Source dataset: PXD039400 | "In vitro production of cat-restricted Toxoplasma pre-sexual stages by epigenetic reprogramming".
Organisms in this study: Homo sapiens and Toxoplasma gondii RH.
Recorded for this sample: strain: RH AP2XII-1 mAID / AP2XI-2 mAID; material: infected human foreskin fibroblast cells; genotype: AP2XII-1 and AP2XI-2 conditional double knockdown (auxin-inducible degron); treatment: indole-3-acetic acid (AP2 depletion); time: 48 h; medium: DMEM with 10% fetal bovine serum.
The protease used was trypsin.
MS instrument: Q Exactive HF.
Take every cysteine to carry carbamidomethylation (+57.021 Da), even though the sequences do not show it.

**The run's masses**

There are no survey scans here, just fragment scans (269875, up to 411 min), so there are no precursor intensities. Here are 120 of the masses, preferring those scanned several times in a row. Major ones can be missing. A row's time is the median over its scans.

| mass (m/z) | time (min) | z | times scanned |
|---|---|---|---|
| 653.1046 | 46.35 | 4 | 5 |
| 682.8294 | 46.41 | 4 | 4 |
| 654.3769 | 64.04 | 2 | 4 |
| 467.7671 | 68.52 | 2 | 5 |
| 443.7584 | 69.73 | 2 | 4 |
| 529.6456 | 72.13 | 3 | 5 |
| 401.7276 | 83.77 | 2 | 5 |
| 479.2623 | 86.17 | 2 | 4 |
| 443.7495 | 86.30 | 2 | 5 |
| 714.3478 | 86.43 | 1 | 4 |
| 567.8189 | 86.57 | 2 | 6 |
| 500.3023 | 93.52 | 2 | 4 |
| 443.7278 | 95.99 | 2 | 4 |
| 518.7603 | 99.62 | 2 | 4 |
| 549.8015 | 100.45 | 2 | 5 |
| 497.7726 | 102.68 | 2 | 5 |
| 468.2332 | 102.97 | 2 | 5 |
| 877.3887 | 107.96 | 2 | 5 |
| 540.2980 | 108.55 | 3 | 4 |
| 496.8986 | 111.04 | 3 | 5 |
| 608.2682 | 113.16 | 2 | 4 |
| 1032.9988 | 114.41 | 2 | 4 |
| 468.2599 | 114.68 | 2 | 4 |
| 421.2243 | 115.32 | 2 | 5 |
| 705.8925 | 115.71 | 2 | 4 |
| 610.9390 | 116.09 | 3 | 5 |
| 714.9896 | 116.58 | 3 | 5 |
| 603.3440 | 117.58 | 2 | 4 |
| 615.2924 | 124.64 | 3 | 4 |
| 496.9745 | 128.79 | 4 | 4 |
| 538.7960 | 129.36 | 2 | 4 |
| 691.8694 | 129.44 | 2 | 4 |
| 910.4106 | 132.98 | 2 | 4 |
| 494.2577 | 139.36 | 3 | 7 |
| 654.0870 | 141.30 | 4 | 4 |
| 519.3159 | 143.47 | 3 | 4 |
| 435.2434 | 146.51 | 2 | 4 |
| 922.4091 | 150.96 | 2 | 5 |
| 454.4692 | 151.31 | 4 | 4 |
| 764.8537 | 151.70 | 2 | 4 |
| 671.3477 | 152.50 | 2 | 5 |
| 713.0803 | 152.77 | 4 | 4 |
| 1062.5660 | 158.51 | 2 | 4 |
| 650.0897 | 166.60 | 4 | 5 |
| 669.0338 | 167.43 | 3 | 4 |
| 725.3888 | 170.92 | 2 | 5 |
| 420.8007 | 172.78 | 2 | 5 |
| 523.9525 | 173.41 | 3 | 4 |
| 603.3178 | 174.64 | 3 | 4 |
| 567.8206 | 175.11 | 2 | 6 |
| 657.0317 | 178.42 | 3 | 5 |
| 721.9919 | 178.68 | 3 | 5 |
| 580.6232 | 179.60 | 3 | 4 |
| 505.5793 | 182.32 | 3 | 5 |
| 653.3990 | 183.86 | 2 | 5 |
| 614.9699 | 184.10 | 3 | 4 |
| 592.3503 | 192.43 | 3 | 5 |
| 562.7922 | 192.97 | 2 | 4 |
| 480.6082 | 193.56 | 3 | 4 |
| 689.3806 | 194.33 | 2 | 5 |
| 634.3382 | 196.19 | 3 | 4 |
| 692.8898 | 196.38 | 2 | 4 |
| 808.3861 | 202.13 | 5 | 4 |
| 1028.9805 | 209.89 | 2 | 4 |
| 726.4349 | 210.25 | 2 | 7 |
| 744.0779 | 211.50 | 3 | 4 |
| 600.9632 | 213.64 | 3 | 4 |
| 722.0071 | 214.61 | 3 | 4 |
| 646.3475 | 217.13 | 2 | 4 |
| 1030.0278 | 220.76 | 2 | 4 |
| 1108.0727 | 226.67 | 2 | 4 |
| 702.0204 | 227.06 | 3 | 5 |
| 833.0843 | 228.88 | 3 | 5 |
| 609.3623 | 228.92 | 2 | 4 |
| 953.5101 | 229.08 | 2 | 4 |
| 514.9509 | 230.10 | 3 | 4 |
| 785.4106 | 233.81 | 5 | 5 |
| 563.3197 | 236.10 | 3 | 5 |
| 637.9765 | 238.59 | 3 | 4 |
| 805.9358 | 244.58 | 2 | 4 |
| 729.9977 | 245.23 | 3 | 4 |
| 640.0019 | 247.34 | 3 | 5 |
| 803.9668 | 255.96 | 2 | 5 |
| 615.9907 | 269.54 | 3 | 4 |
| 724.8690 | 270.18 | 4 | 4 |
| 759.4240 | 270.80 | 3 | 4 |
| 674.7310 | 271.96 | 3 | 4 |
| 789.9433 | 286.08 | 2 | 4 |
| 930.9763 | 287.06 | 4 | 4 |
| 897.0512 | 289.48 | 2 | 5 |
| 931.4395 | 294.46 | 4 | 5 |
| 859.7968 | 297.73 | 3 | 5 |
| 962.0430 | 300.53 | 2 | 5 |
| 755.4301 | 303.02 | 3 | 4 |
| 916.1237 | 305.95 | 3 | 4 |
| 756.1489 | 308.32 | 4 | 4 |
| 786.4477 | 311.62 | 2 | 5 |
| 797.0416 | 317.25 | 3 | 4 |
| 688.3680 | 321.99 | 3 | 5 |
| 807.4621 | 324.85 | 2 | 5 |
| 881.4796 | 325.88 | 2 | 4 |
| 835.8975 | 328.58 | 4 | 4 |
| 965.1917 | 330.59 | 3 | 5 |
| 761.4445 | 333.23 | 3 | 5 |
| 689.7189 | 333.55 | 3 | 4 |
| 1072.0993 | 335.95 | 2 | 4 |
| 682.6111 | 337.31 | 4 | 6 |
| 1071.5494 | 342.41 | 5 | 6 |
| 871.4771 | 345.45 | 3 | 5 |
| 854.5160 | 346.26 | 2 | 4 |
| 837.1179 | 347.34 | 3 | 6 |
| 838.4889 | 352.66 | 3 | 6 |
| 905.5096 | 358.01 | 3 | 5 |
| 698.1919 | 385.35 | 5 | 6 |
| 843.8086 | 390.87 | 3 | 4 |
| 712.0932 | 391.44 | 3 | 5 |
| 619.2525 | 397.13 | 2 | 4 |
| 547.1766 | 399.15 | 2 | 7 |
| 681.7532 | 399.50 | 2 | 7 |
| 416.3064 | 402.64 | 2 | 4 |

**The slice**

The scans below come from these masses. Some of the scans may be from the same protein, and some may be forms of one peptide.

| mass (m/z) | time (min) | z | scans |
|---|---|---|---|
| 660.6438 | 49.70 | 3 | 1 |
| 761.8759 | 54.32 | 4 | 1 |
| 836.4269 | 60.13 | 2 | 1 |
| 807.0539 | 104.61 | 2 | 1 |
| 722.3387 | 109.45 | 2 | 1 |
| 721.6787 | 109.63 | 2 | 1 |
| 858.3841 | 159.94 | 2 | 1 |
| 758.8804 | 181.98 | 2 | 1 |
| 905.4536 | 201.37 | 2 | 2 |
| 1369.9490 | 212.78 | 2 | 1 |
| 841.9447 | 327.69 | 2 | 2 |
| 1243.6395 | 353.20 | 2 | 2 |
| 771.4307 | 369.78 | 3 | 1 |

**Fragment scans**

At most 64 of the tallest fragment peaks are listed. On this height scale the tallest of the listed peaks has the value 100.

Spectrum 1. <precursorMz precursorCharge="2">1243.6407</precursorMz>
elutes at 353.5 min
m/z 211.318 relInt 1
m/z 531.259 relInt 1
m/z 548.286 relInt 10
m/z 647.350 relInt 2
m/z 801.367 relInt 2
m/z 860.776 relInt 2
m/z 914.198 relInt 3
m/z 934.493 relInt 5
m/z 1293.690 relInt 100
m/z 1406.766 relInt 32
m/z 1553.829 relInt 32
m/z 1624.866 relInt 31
Annotation: y4 at 548.29, y5 +V at 647.35, y8 +SSL at 934.49, y11 +PYV at 1293.69, y12 +L at 1406.77, y13 +F at 1553.83, y14 +A at 1624.87, y4-NH3 at 531.26
Candidate peptides:
  FVENGDSLAFLPYVSSLVPFER: 0.90
Protein: DnaJ domain-containing protein (BN1205_108850, B9QP20, Toxoplasma gondii)

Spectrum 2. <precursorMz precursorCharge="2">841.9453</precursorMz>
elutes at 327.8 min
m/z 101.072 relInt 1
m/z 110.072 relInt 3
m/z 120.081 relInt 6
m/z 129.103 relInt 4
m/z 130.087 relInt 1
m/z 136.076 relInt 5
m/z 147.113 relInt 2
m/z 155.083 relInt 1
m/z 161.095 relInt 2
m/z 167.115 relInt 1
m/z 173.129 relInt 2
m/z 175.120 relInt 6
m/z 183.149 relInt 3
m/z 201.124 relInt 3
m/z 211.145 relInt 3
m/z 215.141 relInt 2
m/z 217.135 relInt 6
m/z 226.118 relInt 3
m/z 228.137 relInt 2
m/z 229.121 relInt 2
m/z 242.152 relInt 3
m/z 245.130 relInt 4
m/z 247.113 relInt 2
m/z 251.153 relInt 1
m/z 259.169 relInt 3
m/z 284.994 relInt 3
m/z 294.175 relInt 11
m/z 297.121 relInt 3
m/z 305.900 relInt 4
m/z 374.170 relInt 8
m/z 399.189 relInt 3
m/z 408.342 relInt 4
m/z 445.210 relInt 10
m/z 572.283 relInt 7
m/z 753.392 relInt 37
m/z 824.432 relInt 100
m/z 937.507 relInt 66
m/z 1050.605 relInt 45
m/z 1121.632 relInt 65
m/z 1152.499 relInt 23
Annotation: y1 +R at 175.12, y7 at 753.39, y8 +A at 824.43, y9 +L at 937.51, y10 +L at 1050.61, y11 +A at 1121.63, internal PF-CO at 217.14, internal PF at 245.13, internal PFE at 374.17, internal PFEA at 445.21, F immonium at 120.08
Candidate peptides:
  TSPFEALLASSFSGLR: 0.90
Protein: Putative POP4 domain protein (BN1205_069380, B9Q8I6, Toxoplasma gondii)

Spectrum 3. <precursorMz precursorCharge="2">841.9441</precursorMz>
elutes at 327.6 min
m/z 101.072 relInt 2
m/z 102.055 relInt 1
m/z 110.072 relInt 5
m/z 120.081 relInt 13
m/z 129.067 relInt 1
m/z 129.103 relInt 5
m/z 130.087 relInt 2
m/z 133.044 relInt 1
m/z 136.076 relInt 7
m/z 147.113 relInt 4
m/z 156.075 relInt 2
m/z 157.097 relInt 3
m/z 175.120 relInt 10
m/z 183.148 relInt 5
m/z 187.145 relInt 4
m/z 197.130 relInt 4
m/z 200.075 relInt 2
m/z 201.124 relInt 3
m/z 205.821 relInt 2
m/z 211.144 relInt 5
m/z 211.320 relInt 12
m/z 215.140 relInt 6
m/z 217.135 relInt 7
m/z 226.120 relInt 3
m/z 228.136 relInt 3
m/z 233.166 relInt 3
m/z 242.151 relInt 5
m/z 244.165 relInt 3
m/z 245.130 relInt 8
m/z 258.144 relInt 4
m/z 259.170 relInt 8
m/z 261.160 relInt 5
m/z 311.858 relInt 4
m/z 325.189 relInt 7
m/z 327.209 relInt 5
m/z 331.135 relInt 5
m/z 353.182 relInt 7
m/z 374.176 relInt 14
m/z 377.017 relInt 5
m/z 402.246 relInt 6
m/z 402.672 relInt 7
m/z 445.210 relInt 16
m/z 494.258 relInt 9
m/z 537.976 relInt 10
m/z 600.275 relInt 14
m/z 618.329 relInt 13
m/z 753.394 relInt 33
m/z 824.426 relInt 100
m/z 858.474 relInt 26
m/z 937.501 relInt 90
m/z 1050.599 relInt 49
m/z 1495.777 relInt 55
The same precursor as scan 2 and at about the same time. Shared peaks include scan 2's y1, y7, y8 and y10.
Annotation: y1 +R at 175.12, y7 at 753.39, y8 +A at 824.43, y10 +LL at 1050.60, a3 at 258.14, internal PF-CO at 217.14, internal PF at 245.13, internal PFEA at 445.21, E immonium at 102.06, F immonium at 120.08
Candidate peptides:
  TSPFEALLASSFSGLR: 0.90
Protein: Putative POP4 domain protein (BN1205_069380, B9Q8I6, Toxoplasma gondii)

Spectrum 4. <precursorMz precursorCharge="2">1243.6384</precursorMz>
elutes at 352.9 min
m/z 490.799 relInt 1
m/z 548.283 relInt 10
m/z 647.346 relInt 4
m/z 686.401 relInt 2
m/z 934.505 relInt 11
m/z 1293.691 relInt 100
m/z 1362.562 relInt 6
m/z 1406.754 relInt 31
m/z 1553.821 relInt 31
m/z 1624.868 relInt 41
Same precursor as scan 1. Recurring here: that scan's y4, y5, y8, y11, y12, y13 and y14.
Annotation: y4 at 548.28, y5 +V at 647.35, y8 +SSL at 934.51, y11 +PYV at 1293.69, y12 +L at 1406.75, y13 +F at 1553.82, y14 +A at 1624.87
Candidate peptides:
  FVENGDSLAFLPYVSSLVPFER: 0.90
Protein: DnaJ domain-containing protein (BN1205_108850, B9QP20, Toxoplasma gondii)

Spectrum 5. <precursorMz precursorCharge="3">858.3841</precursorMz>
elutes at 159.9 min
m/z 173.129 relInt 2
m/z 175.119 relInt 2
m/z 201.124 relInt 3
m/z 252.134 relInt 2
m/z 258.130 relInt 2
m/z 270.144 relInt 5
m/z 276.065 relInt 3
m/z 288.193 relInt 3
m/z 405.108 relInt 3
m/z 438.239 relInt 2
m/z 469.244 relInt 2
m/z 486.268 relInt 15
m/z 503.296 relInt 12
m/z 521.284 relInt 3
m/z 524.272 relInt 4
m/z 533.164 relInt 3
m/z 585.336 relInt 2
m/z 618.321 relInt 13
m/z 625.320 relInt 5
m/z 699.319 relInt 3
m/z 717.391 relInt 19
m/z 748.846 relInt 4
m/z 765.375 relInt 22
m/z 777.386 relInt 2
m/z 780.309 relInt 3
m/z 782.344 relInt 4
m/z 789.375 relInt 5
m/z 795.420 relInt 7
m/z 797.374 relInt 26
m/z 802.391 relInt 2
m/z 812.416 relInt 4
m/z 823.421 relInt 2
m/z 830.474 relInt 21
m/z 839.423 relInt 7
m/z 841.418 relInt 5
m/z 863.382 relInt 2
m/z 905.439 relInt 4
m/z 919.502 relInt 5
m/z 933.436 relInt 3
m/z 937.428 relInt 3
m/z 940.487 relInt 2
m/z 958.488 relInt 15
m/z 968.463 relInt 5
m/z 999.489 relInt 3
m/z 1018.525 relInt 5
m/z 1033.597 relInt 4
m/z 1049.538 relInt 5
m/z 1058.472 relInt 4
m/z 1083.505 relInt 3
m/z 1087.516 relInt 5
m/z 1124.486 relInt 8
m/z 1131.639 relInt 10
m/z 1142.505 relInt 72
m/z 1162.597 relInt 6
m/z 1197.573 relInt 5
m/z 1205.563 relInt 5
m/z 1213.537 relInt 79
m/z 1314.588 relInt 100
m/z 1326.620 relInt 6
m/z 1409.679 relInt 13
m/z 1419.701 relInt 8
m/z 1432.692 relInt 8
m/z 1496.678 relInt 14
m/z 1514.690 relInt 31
Annotation: no assignments
Candidate peptides: unidentified

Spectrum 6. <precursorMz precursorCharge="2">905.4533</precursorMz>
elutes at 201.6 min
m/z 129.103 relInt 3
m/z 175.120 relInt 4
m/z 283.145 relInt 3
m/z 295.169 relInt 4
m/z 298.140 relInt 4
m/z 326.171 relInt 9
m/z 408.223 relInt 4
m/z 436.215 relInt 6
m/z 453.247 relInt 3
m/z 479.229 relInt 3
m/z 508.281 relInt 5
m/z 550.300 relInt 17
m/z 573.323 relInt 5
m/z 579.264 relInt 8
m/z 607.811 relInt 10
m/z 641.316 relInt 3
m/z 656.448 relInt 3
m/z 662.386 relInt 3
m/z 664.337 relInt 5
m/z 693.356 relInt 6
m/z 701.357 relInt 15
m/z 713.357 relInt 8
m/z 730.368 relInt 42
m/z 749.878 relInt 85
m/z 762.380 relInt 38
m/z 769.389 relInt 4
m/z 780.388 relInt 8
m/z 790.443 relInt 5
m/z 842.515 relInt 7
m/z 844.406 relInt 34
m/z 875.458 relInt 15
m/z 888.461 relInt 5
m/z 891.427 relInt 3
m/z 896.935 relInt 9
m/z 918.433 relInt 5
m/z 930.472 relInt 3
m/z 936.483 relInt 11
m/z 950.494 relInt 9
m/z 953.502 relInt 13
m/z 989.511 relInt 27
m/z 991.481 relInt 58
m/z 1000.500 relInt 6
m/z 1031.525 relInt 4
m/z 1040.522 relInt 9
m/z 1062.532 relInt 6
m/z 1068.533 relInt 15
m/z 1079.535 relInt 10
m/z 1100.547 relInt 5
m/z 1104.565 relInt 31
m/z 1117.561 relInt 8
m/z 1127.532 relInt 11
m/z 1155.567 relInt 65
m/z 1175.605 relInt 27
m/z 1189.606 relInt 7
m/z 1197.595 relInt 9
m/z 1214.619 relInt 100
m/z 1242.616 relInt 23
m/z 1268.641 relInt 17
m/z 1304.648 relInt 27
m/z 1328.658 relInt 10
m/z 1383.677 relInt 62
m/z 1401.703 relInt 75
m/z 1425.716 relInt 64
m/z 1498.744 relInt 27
Annotation: no assignments
Candidate peptides: unknown

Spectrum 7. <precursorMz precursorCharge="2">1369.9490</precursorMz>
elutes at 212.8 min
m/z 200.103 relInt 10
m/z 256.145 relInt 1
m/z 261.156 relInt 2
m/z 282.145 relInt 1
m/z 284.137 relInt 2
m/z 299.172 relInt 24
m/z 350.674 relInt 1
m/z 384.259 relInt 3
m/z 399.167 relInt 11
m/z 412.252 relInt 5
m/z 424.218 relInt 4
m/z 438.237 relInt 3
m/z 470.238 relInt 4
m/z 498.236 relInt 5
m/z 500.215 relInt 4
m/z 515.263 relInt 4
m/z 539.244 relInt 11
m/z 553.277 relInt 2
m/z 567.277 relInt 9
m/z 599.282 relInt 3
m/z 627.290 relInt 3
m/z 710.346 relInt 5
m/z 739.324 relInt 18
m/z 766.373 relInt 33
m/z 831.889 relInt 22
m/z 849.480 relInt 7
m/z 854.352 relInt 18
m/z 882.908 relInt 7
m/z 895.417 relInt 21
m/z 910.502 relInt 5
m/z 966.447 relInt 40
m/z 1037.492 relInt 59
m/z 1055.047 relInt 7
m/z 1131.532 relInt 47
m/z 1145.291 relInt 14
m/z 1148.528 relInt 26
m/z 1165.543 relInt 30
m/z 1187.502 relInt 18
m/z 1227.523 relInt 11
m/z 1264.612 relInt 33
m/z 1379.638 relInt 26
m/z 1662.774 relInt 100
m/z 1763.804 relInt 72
Annotation: no assignments
Candidate peptides: no confident match
Part of the spectrum fits: AQVLPPSGVEGDDFGEGDDDQTITPWDVQAAEGGIDYNK/3 at m/z 1369.29, with b2 at 200.10, y2 at 261.16, b3 at 299.17, y3 at 424.22, y4 at 539.24, y7 at 766.37, b9 at 849.48, y8 at 895.42, y9 at 966.45, y10 at 1037.49, y11 at 1165.54, y12 at 1264.61, y13 at 1379.64, y15 at 1662.77

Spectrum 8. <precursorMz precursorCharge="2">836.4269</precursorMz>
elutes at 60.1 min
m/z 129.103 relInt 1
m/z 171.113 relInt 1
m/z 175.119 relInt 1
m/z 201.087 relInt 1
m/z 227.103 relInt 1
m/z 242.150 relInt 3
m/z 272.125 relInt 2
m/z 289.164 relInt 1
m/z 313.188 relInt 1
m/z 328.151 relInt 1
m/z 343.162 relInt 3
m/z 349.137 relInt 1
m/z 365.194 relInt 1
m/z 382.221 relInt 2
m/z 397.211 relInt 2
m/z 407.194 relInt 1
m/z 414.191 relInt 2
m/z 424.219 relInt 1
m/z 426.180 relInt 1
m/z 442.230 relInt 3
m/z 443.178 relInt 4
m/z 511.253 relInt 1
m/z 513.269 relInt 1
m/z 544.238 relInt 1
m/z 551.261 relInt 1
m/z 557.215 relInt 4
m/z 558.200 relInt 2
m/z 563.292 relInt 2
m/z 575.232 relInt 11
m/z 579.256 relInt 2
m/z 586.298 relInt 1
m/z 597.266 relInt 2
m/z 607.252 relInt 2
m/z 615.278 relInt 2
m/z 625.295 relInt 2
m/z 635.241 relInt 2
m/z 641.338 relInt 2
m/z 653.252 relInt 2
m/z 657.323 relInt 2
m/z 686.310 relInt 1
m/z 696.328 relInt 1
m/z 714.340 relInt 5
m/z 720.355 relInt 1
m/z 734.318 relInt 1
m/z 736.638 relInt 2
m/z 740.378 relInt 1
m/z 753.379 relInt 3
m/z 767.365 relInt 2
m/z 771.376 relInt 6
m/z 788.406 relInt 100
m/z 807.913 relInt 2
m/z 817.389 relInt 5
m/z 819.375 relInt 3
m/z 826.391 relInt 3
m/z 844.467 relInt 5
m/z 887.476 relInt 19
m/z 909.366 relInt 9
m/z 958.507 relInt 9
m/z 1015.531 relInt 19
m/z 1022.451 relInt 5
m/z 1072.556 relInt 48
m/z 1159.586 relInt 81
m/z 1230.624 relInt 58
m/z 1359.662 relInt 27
Annotation: y4 at 407.19, y5 +R at 563.29, y7 +PQ at 788.41, y8 +V at 887.48, y9 +A at 958.51, y10 +G at 1015.53, y11 +G at 1072.56, y12 +S at 1159.59, y13 +A at 1230.62, y14 +E at 1359.66, b2 +VA at 171.11, b3 +A at 242.15, b4 +A at 313.19, b5 +E at 442.23, b6 +A at 513.27, b8 +SG at 657.32, b9 +G at 714.34, y7-NH3 at 771.38, b5-H2O at 424.22, b9-H2O at 696.33, b10-H2O at 767.37, internal AE at 201.09, internal AAE at 272.13, internal AAAE at 343.16, internal PQR at 382.22
Candidate peptides:
  VAAAEASGGAVPQRPSGF: 0.99
Protein: DnaJ domain-containing protein (BN1205_108850, B9QP20, Toxoplasma gondii)

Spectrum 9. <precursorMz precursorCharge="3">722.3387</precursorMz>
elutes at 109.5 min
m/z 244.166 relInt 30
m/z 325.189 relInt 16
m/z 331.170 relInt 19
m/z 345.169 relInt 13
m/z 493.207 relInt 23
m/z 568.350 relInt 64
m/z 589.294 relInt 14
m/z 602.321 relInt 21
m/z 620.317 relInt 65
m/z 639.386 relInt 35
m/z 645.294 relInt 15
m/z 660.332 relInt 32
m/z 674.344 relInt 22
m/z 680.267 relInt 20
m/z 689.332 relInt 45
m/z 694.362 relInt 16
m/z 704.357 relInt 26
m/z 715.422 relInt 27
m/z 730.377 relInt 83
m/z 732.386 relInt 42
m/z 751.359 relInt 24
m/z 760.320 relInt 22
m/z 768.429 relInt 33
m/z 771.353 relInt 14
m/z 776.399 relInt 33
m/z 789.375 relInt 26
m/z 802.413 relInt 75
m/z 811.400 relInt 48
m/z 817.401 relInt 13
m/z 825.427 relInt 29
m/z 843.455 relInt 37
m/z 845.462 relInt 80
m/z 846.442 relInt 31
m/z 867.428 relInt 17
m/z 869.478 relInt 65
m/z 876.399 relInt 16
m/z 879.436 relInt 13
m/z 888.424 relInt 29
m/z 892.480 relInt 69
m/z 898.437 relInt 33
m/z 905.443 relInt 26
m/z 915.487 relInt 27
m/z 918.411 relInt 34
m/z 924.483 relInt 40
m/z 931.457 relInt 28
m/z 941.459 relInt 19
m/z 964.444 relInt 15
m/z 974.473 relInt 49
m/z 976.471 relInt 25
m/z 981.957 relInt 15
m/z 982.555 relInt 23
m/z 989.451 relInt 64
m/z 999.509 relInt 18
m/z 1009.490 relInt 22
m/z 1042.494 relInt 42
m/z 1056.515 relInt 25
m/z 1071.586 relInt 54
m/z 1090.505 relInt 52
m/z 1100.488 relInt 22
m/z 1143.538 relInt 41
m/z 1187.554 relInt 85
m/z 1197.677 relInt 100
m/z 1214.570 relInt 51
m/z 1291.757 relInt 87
Annotation: y6 at 589.29, y7 +A at 660.33, y8 +E at 789.38, y9 +E at 918.41, y10 +A at 989.45, y11 +T at 1090.51, y12 +P at 1187.55, y19^2 at 964.44, b6 at 680.27, b8 +PV at 876.40, y8-H2O at 771.35
Candidate peptides:
  FSGQEMPVVPTAEEAADQAGK as its M+3 isotope: 0.85
Protein: DnaJ domain-containing protein (BN1205_108850, B9QP20, Toxoplasma gondii)

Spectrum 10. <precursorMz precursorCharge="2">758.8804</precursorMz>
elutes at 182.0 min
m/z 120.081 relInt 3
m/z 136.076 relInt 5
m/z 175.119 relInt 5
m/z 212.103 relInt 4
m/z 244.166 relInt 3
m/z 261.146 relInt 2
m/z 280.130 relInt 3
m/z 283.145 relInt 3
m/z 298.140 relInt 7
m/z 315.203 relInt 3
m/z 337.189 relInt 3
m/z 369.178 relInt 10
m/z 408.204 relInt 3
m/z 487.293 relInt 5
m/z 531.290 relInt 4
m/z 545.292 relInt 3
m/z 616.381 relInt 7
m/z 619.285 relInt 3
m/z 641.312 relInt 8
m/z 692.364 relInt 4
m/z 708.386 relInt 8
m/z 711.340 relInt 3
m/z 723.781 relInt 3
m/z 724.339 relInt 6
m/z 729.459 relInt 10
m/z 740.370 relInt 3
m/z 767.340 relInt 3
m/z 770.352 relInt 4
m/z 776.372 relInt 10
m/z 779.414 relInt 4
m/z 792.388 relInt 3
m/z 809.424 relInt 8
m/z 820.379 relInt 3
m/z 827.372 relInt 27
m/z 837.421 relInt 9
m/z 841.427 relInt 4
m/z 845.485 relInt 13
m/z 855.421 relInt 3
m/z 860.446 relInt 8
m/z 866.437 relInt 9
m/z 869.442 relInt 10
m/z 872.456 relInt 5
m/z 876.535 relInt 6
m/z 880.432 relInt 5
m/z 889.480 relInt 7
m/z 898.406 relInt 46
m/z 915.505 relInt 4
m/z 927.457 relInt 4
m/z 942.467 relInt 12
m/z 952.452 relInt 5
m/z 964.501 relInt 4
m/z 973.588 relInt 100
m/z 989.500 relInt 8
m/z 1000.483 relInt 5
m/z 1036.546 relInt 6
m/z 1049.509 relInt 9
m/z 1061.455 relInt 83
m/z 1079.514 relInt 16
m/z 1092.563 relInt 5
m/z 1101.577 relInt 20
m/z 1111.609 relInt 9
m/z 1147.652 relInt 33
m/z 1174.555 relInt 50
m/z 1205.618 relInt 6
Annotation: y1 +R at 175.12, y5 at 641.31, y6 +E at 770.35, y7 +G at 827.37, y8 +A at 898.41, y9 +Y at 1061.46, y10 +L at 1174.56, b3-H2O at 212.10, F immonium at 120.08, Y immonium at 136.08
Candidate peptides:
  ASALLYAGESMFTR: 0.99
Protein: Epididymis-specific alpha-mannosidase (MAN2B2, Q9Y2E5, Homo sapiens)

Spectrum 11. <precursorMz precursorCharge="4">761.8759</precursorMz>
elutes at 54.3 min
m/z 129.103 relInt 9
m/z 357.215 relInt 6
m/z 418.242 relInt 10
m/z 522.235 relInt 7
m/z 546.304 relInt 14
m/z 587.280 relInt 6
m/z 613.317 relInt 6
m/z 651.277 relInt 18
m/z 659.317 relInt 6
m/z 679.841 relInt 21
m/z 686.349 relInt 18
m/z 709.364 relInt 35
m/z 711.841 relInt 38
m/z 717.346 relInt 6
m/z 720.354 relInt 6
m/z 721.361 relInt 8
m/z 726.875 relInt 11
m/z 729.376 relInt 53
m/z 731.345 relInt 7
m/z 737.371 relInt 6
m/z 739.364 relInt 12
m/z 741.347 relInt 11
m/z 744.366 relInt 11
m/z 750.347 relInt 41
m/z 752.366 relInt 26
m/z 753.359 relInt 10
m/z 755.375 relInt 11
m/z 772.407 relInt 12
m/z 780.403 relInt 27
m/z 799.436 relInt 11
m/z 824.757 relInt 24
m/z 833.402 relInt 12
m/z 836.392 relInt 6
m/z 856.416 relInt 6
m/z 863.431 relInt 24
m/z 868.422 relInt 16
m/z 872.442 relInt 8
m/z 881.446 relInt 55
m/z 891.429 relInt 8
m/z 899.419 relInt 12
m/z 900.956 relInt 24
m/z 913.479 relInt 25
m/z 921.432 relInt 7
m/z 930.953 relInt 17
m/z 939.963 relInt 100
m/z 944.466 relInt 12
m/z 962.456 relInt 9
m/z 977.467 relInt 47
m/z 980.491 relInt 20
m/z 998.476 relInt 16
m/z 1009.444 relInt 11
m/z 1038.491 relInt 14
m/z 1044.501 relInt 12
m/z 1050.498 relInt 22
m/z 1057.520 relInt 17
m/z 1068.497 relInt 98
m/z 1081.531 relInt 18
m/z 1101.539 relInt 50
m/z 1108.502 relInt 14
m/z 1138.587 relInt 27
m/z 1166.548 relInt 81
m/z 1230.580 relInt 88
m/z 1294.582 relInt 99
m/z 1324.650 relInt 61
Annotation: no assignments
Candidate peptides: no reliable match
Part of the spectrum fits: VKEGMNIVEAM[Oxidation]ER/2 at m/z 761.38, with b3 at 357.22, y4 at 522.24, y5 at 651.28, b6 at 659.32, y6 at 750.35, b7 at 772.41, y7 at 863.43, y8 at 977.47, y11 at 1294.58

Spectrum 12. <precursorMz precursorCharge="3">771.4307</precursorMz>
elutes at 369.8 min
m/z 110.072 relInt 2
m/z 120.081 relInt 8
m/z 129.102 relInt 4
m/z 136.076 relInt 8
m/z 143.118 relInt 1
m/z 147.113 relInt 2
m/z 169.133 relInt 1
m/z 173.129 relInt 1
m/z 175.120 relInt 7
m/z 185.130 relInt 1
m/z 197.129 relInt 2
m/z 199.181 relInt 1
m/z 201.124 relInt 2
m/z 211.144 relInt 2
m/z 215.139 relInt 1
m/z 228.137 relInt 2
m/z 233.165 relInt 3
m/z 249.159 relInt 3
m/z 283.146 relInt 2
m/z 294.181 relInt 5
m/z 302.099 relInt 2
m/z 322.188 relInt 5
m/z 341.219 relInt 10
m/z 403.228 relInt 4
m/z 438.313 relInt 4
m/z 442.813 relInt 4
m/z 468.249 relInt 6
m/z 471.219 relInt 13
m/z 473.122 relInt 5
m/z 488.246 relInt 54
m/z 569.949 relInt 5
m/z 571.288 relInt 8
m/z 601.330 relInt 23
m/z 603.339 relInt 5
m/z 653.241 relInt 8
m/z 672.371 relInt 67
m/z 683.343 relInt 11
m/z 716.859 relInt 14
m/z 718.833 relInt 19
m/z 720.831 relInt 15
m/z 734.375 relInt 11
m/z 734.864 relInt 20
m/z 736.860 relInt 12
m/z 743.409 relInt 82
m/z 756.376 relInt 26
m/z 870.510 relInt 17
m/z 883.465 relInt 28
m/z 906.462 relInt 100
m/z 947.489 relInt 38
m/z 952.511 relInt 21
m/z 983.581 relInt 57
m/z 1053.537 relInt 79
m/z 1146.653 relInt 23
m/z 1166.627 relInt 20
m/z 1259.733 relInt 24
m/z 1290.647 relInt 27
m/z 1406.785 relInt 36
Annotation: y1 +R at 175.12, y4 +PTD at 488.25, y5 +I at 601.33, y6 +A at 672.37, y7 +A at 743.41, y8 +Y at 906.46, y9 +F at 1053.54, y10 +L at 1166.63, b4 at 438.31, b8 at 870.51, b9 +L at 983.58, b10 +Y at 1146.65, b11 +L at 1259.73, b12 +F at 1406.79, y4-NH3 at 471.22, b4-NH3^2 at 211.14, internal PV-CO at 169.13, internal AI at 185.13, internal PV at 197.13, internal LT at 215.14, F immonium at 120.08, Y immonium at 136.08
Candidate peptides:
  KPVLTAM[Oxidation]LLYLFYAAIPTDR: 0.99
Protein: DnaJ domain-containing protein (BN1205_108850, B9QP20, Toxoplasma gondii)

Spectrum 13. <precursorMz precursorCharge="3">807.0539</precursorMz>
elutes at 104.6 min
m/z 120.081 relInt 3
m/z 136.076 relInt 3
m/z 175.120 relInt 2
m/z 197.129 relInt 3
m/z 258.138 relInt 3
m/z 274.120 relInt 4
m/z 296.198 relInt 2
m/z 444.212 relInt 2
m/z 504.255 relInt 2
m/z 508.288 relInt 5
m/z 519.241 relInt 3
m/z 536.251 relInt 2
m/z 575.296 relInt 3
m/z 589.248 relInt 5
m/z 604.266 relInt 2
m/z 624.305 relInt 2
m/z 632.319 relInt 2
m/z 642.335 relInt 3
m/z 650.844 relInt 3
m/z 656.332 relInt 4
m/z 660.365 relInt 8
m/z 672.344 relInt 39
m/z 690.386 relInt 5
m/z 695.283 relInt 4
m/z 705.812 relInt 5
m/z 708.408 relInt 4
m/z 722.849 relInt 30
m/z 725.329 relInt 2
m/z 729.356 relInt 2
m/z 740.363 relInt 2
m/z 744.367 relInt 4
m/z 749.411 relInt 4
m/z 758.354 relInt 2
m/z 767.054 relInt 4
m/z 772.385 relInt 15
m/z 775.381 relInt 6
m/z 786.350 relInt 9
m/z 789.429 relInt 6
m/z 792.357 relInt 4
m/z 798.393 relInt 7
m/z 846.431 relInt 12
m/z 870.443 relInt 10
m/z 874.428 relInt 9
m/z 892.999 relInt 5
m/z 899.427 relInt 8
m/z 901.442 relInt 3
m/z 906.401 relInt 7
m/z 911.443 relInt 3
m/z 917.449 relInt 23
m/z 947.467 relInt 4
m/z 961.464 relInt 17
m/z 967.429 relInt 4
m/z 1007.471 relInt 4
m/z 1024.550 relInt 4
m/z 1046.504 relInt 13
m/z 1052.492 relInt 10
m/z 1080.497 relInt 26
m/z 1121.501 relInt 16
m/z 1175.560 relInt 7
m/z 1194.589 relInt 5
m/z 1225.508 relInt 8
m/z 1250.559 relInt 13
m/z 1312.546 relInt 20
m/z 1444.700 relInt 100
Annotation: y6 at 660.37, y7 +D at 775.38, y8 +A at 846.43, y10 +EA at 1046.50, y11 +E at 1175.56, y14 +PTA at 1444.70, y14^2 at 722.85, y15^2 +V at 772.39, y17^2 +PV at 870.44, y7-NH3 at 758.35, b3-H2O at 274.12, internal PVV at 296.20, F immonium at 120.08
Candidate peptides:
  FSGQEMPVVPTAEEAADQAGKEK: 0.90
Protein: DnaJ domain-containing protein (BN1205_108850, B9QP20, Toxoplasma gondii)

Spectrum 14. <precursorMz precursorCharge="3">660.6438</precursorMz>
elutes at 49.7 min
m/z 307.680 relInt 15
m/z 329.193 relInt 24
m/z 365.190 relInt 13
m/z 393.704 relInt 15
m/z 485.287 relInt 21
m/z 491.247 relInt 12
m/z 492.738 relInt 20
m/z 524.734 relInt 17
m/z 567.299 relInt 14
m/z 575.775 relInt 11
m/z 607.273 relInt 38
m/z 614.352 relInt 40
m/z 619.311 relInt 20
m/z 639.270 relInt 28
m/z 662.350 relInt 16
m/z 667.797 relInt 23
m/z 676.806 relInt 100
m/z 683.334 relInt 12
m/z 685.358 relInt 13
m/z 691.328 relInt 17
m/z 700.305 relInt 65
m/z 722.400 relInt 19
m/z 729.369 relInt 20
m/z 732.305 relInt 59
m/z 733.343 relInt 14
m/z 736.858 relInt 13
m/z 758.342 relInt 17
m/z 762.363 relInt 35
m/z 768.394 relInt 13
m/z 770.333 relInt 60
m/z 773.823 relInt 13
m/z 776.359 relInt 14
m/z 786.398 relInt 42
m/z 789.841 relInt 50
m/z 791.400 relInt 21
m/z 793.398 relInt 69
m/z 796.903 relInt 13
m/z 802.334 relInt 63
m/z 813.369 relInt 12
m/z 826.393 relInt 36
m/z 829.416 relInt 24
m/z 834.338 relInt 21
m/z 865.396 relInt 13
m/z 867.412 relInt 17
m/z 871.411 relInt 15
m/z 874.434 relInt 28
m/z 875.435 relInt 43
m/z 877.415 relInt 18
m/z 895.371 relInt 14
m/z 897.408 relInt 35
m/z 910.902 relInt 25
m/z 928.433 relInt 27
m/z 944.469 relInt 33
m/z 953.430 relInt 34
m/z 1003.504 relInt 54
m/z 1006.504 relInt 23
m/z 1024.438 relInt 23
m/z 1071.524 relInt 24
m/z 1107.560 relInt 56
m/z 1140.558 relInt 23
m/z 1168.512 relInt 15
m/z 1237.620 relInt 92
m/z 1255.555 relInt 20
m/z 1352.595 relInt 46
Annotation: y3 +PGR at 329.19, y5 +HT at 567.30, y7 +PE at 793.40, y8 +C at 953.43, y10 +SQ at 1168.51, y11 +S at 1255.56, y12 +P at 1352.60, y12^2 at 676.81, y13^2 +I at 733.34, y7-NH3 at 776.36, y12-H2O^2 at 667.80
Candidate peptides:
  TGQEVIPSSQCPEHTPGR: 0.90
Protein: Glycogenin-1, putative (BN1205_094480, B6KAA8, Toxoplasma gondii)

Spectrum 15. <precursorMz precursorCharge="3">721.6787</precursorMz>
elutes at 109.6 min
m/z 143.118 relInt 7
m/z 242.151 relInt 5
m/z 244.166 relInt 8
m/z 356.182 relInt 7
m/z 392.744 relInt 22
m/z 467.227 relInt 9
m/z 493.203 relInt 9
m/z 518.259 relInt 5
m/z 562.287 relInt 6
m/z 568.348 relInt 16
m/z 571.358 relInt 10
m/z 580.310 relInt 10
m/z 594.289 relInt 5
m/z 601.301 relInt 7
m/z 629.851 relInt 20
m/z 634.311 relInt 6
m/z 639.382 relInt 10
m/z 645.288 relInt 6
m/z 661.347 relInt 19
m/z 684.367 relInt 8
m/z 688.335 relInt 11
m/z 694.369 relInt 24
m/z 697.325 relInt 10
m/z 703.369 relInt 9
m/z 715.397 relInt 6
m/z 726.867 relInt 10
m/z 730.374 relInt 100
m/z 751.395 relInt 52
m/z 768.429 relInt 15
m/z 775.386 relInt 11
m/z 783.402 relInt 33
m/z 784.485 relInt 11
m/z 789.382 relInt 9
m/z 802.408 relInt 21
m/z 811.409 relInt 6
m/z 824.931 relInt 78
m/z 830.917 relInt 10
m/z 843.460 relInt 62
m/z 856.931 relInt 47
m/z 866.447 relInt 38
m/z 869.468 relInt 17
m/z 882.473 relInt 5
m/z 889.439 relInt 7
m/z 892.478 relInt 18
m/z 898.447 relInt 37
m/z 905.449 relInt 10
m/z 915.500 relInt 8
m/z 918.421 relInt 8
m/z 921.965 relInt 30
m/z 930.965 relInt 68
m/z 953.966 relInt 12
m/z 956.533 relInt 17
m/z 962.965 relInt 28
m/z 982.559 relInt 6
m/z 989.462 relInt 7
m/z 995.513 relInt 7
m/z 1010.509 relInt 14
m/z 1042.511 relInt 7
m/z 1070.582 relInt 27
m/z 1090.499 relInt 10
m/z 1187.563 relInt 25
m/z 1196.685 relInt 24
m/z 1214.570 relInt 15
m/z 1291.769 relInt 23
Annotation: y5 at 518.26, y8 +EAA at 789.38, y9 +E at 918.42, y10 +A at 989.46, y11 +T at 1090.50, y12 +P at 1187.56, y12^2 at 594.29
Candidate peptides:
  FSGQEMPVVPTAEEAADQAGK as its M+1 isotope: 0.75
Protein: DnaJ domain-containing protein (BN1205_108850, B9QP20, Toxoplasma gondii), if the peptide is right

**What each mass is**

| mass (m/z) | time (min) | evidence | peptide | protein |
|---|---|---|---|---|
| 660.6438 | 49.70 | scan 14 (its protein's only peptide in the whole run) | TGQEVIPSSQCPEHTPGR | Glycogenin-1, putative (B6KAA8) (rests on one peptide) |
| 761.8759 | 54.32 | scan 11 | not assigned | - |
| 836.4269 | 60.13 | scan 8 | VAAAEASGGAVPQRPSGF | DnaJ domain-containing protein (B9QP20) |
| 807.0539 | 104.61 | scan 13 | FSGQEMPVVPTAEEAADQAGKEK | DnaJ domain-containing protein (B9QP20) |
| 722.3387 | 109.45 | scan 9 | FSGQEMPVVPTAEEAADQAGK as its M+3 isotope | DnaJ domain-containing protein (B9QP20) |
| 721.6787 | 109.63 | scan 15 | FSGQEMPVVPTAEEAADQAGK as its M+1 isotope (uncertain) | DnaJ domain-containing protein (B9QP20), if the peptide is right |
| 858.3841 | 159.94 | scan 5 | not assigned | - |
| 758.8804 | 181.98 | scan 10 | ASALLYAGESMFTR | MAN2B2 |
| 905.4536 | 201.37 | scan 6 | not assigned | - |
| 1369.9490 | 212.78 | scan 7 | not assigned | - |
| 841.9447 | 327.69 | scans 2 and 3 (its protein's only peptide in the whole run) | TSPFEALLASSFSGLR | Putative POP4 domain protein (B9Q8I6) (rests on one peptide) |
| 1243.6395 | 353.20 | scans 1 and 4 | FVENGDSLAFLPYVSSLVPFER | DnaJ domain-containing protein (B9QP20) |
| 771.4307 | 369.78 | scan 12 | KPVLTAM[Oxidation]LLYLFYAAIPTDR | DnaJ domain-containing protein (B9QP20) |

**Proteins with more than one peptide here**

- Scans 1, 4, 8, 9, 12 and 13: 5 peptides of DnaJ domain-containing protein (BN1205_108850, B9QP20, Toxoplasma gondii). These scans cover residues 40-59, 93-110, 204-225 and 313-335 of its 425 residues. Scan 15 may belong here too.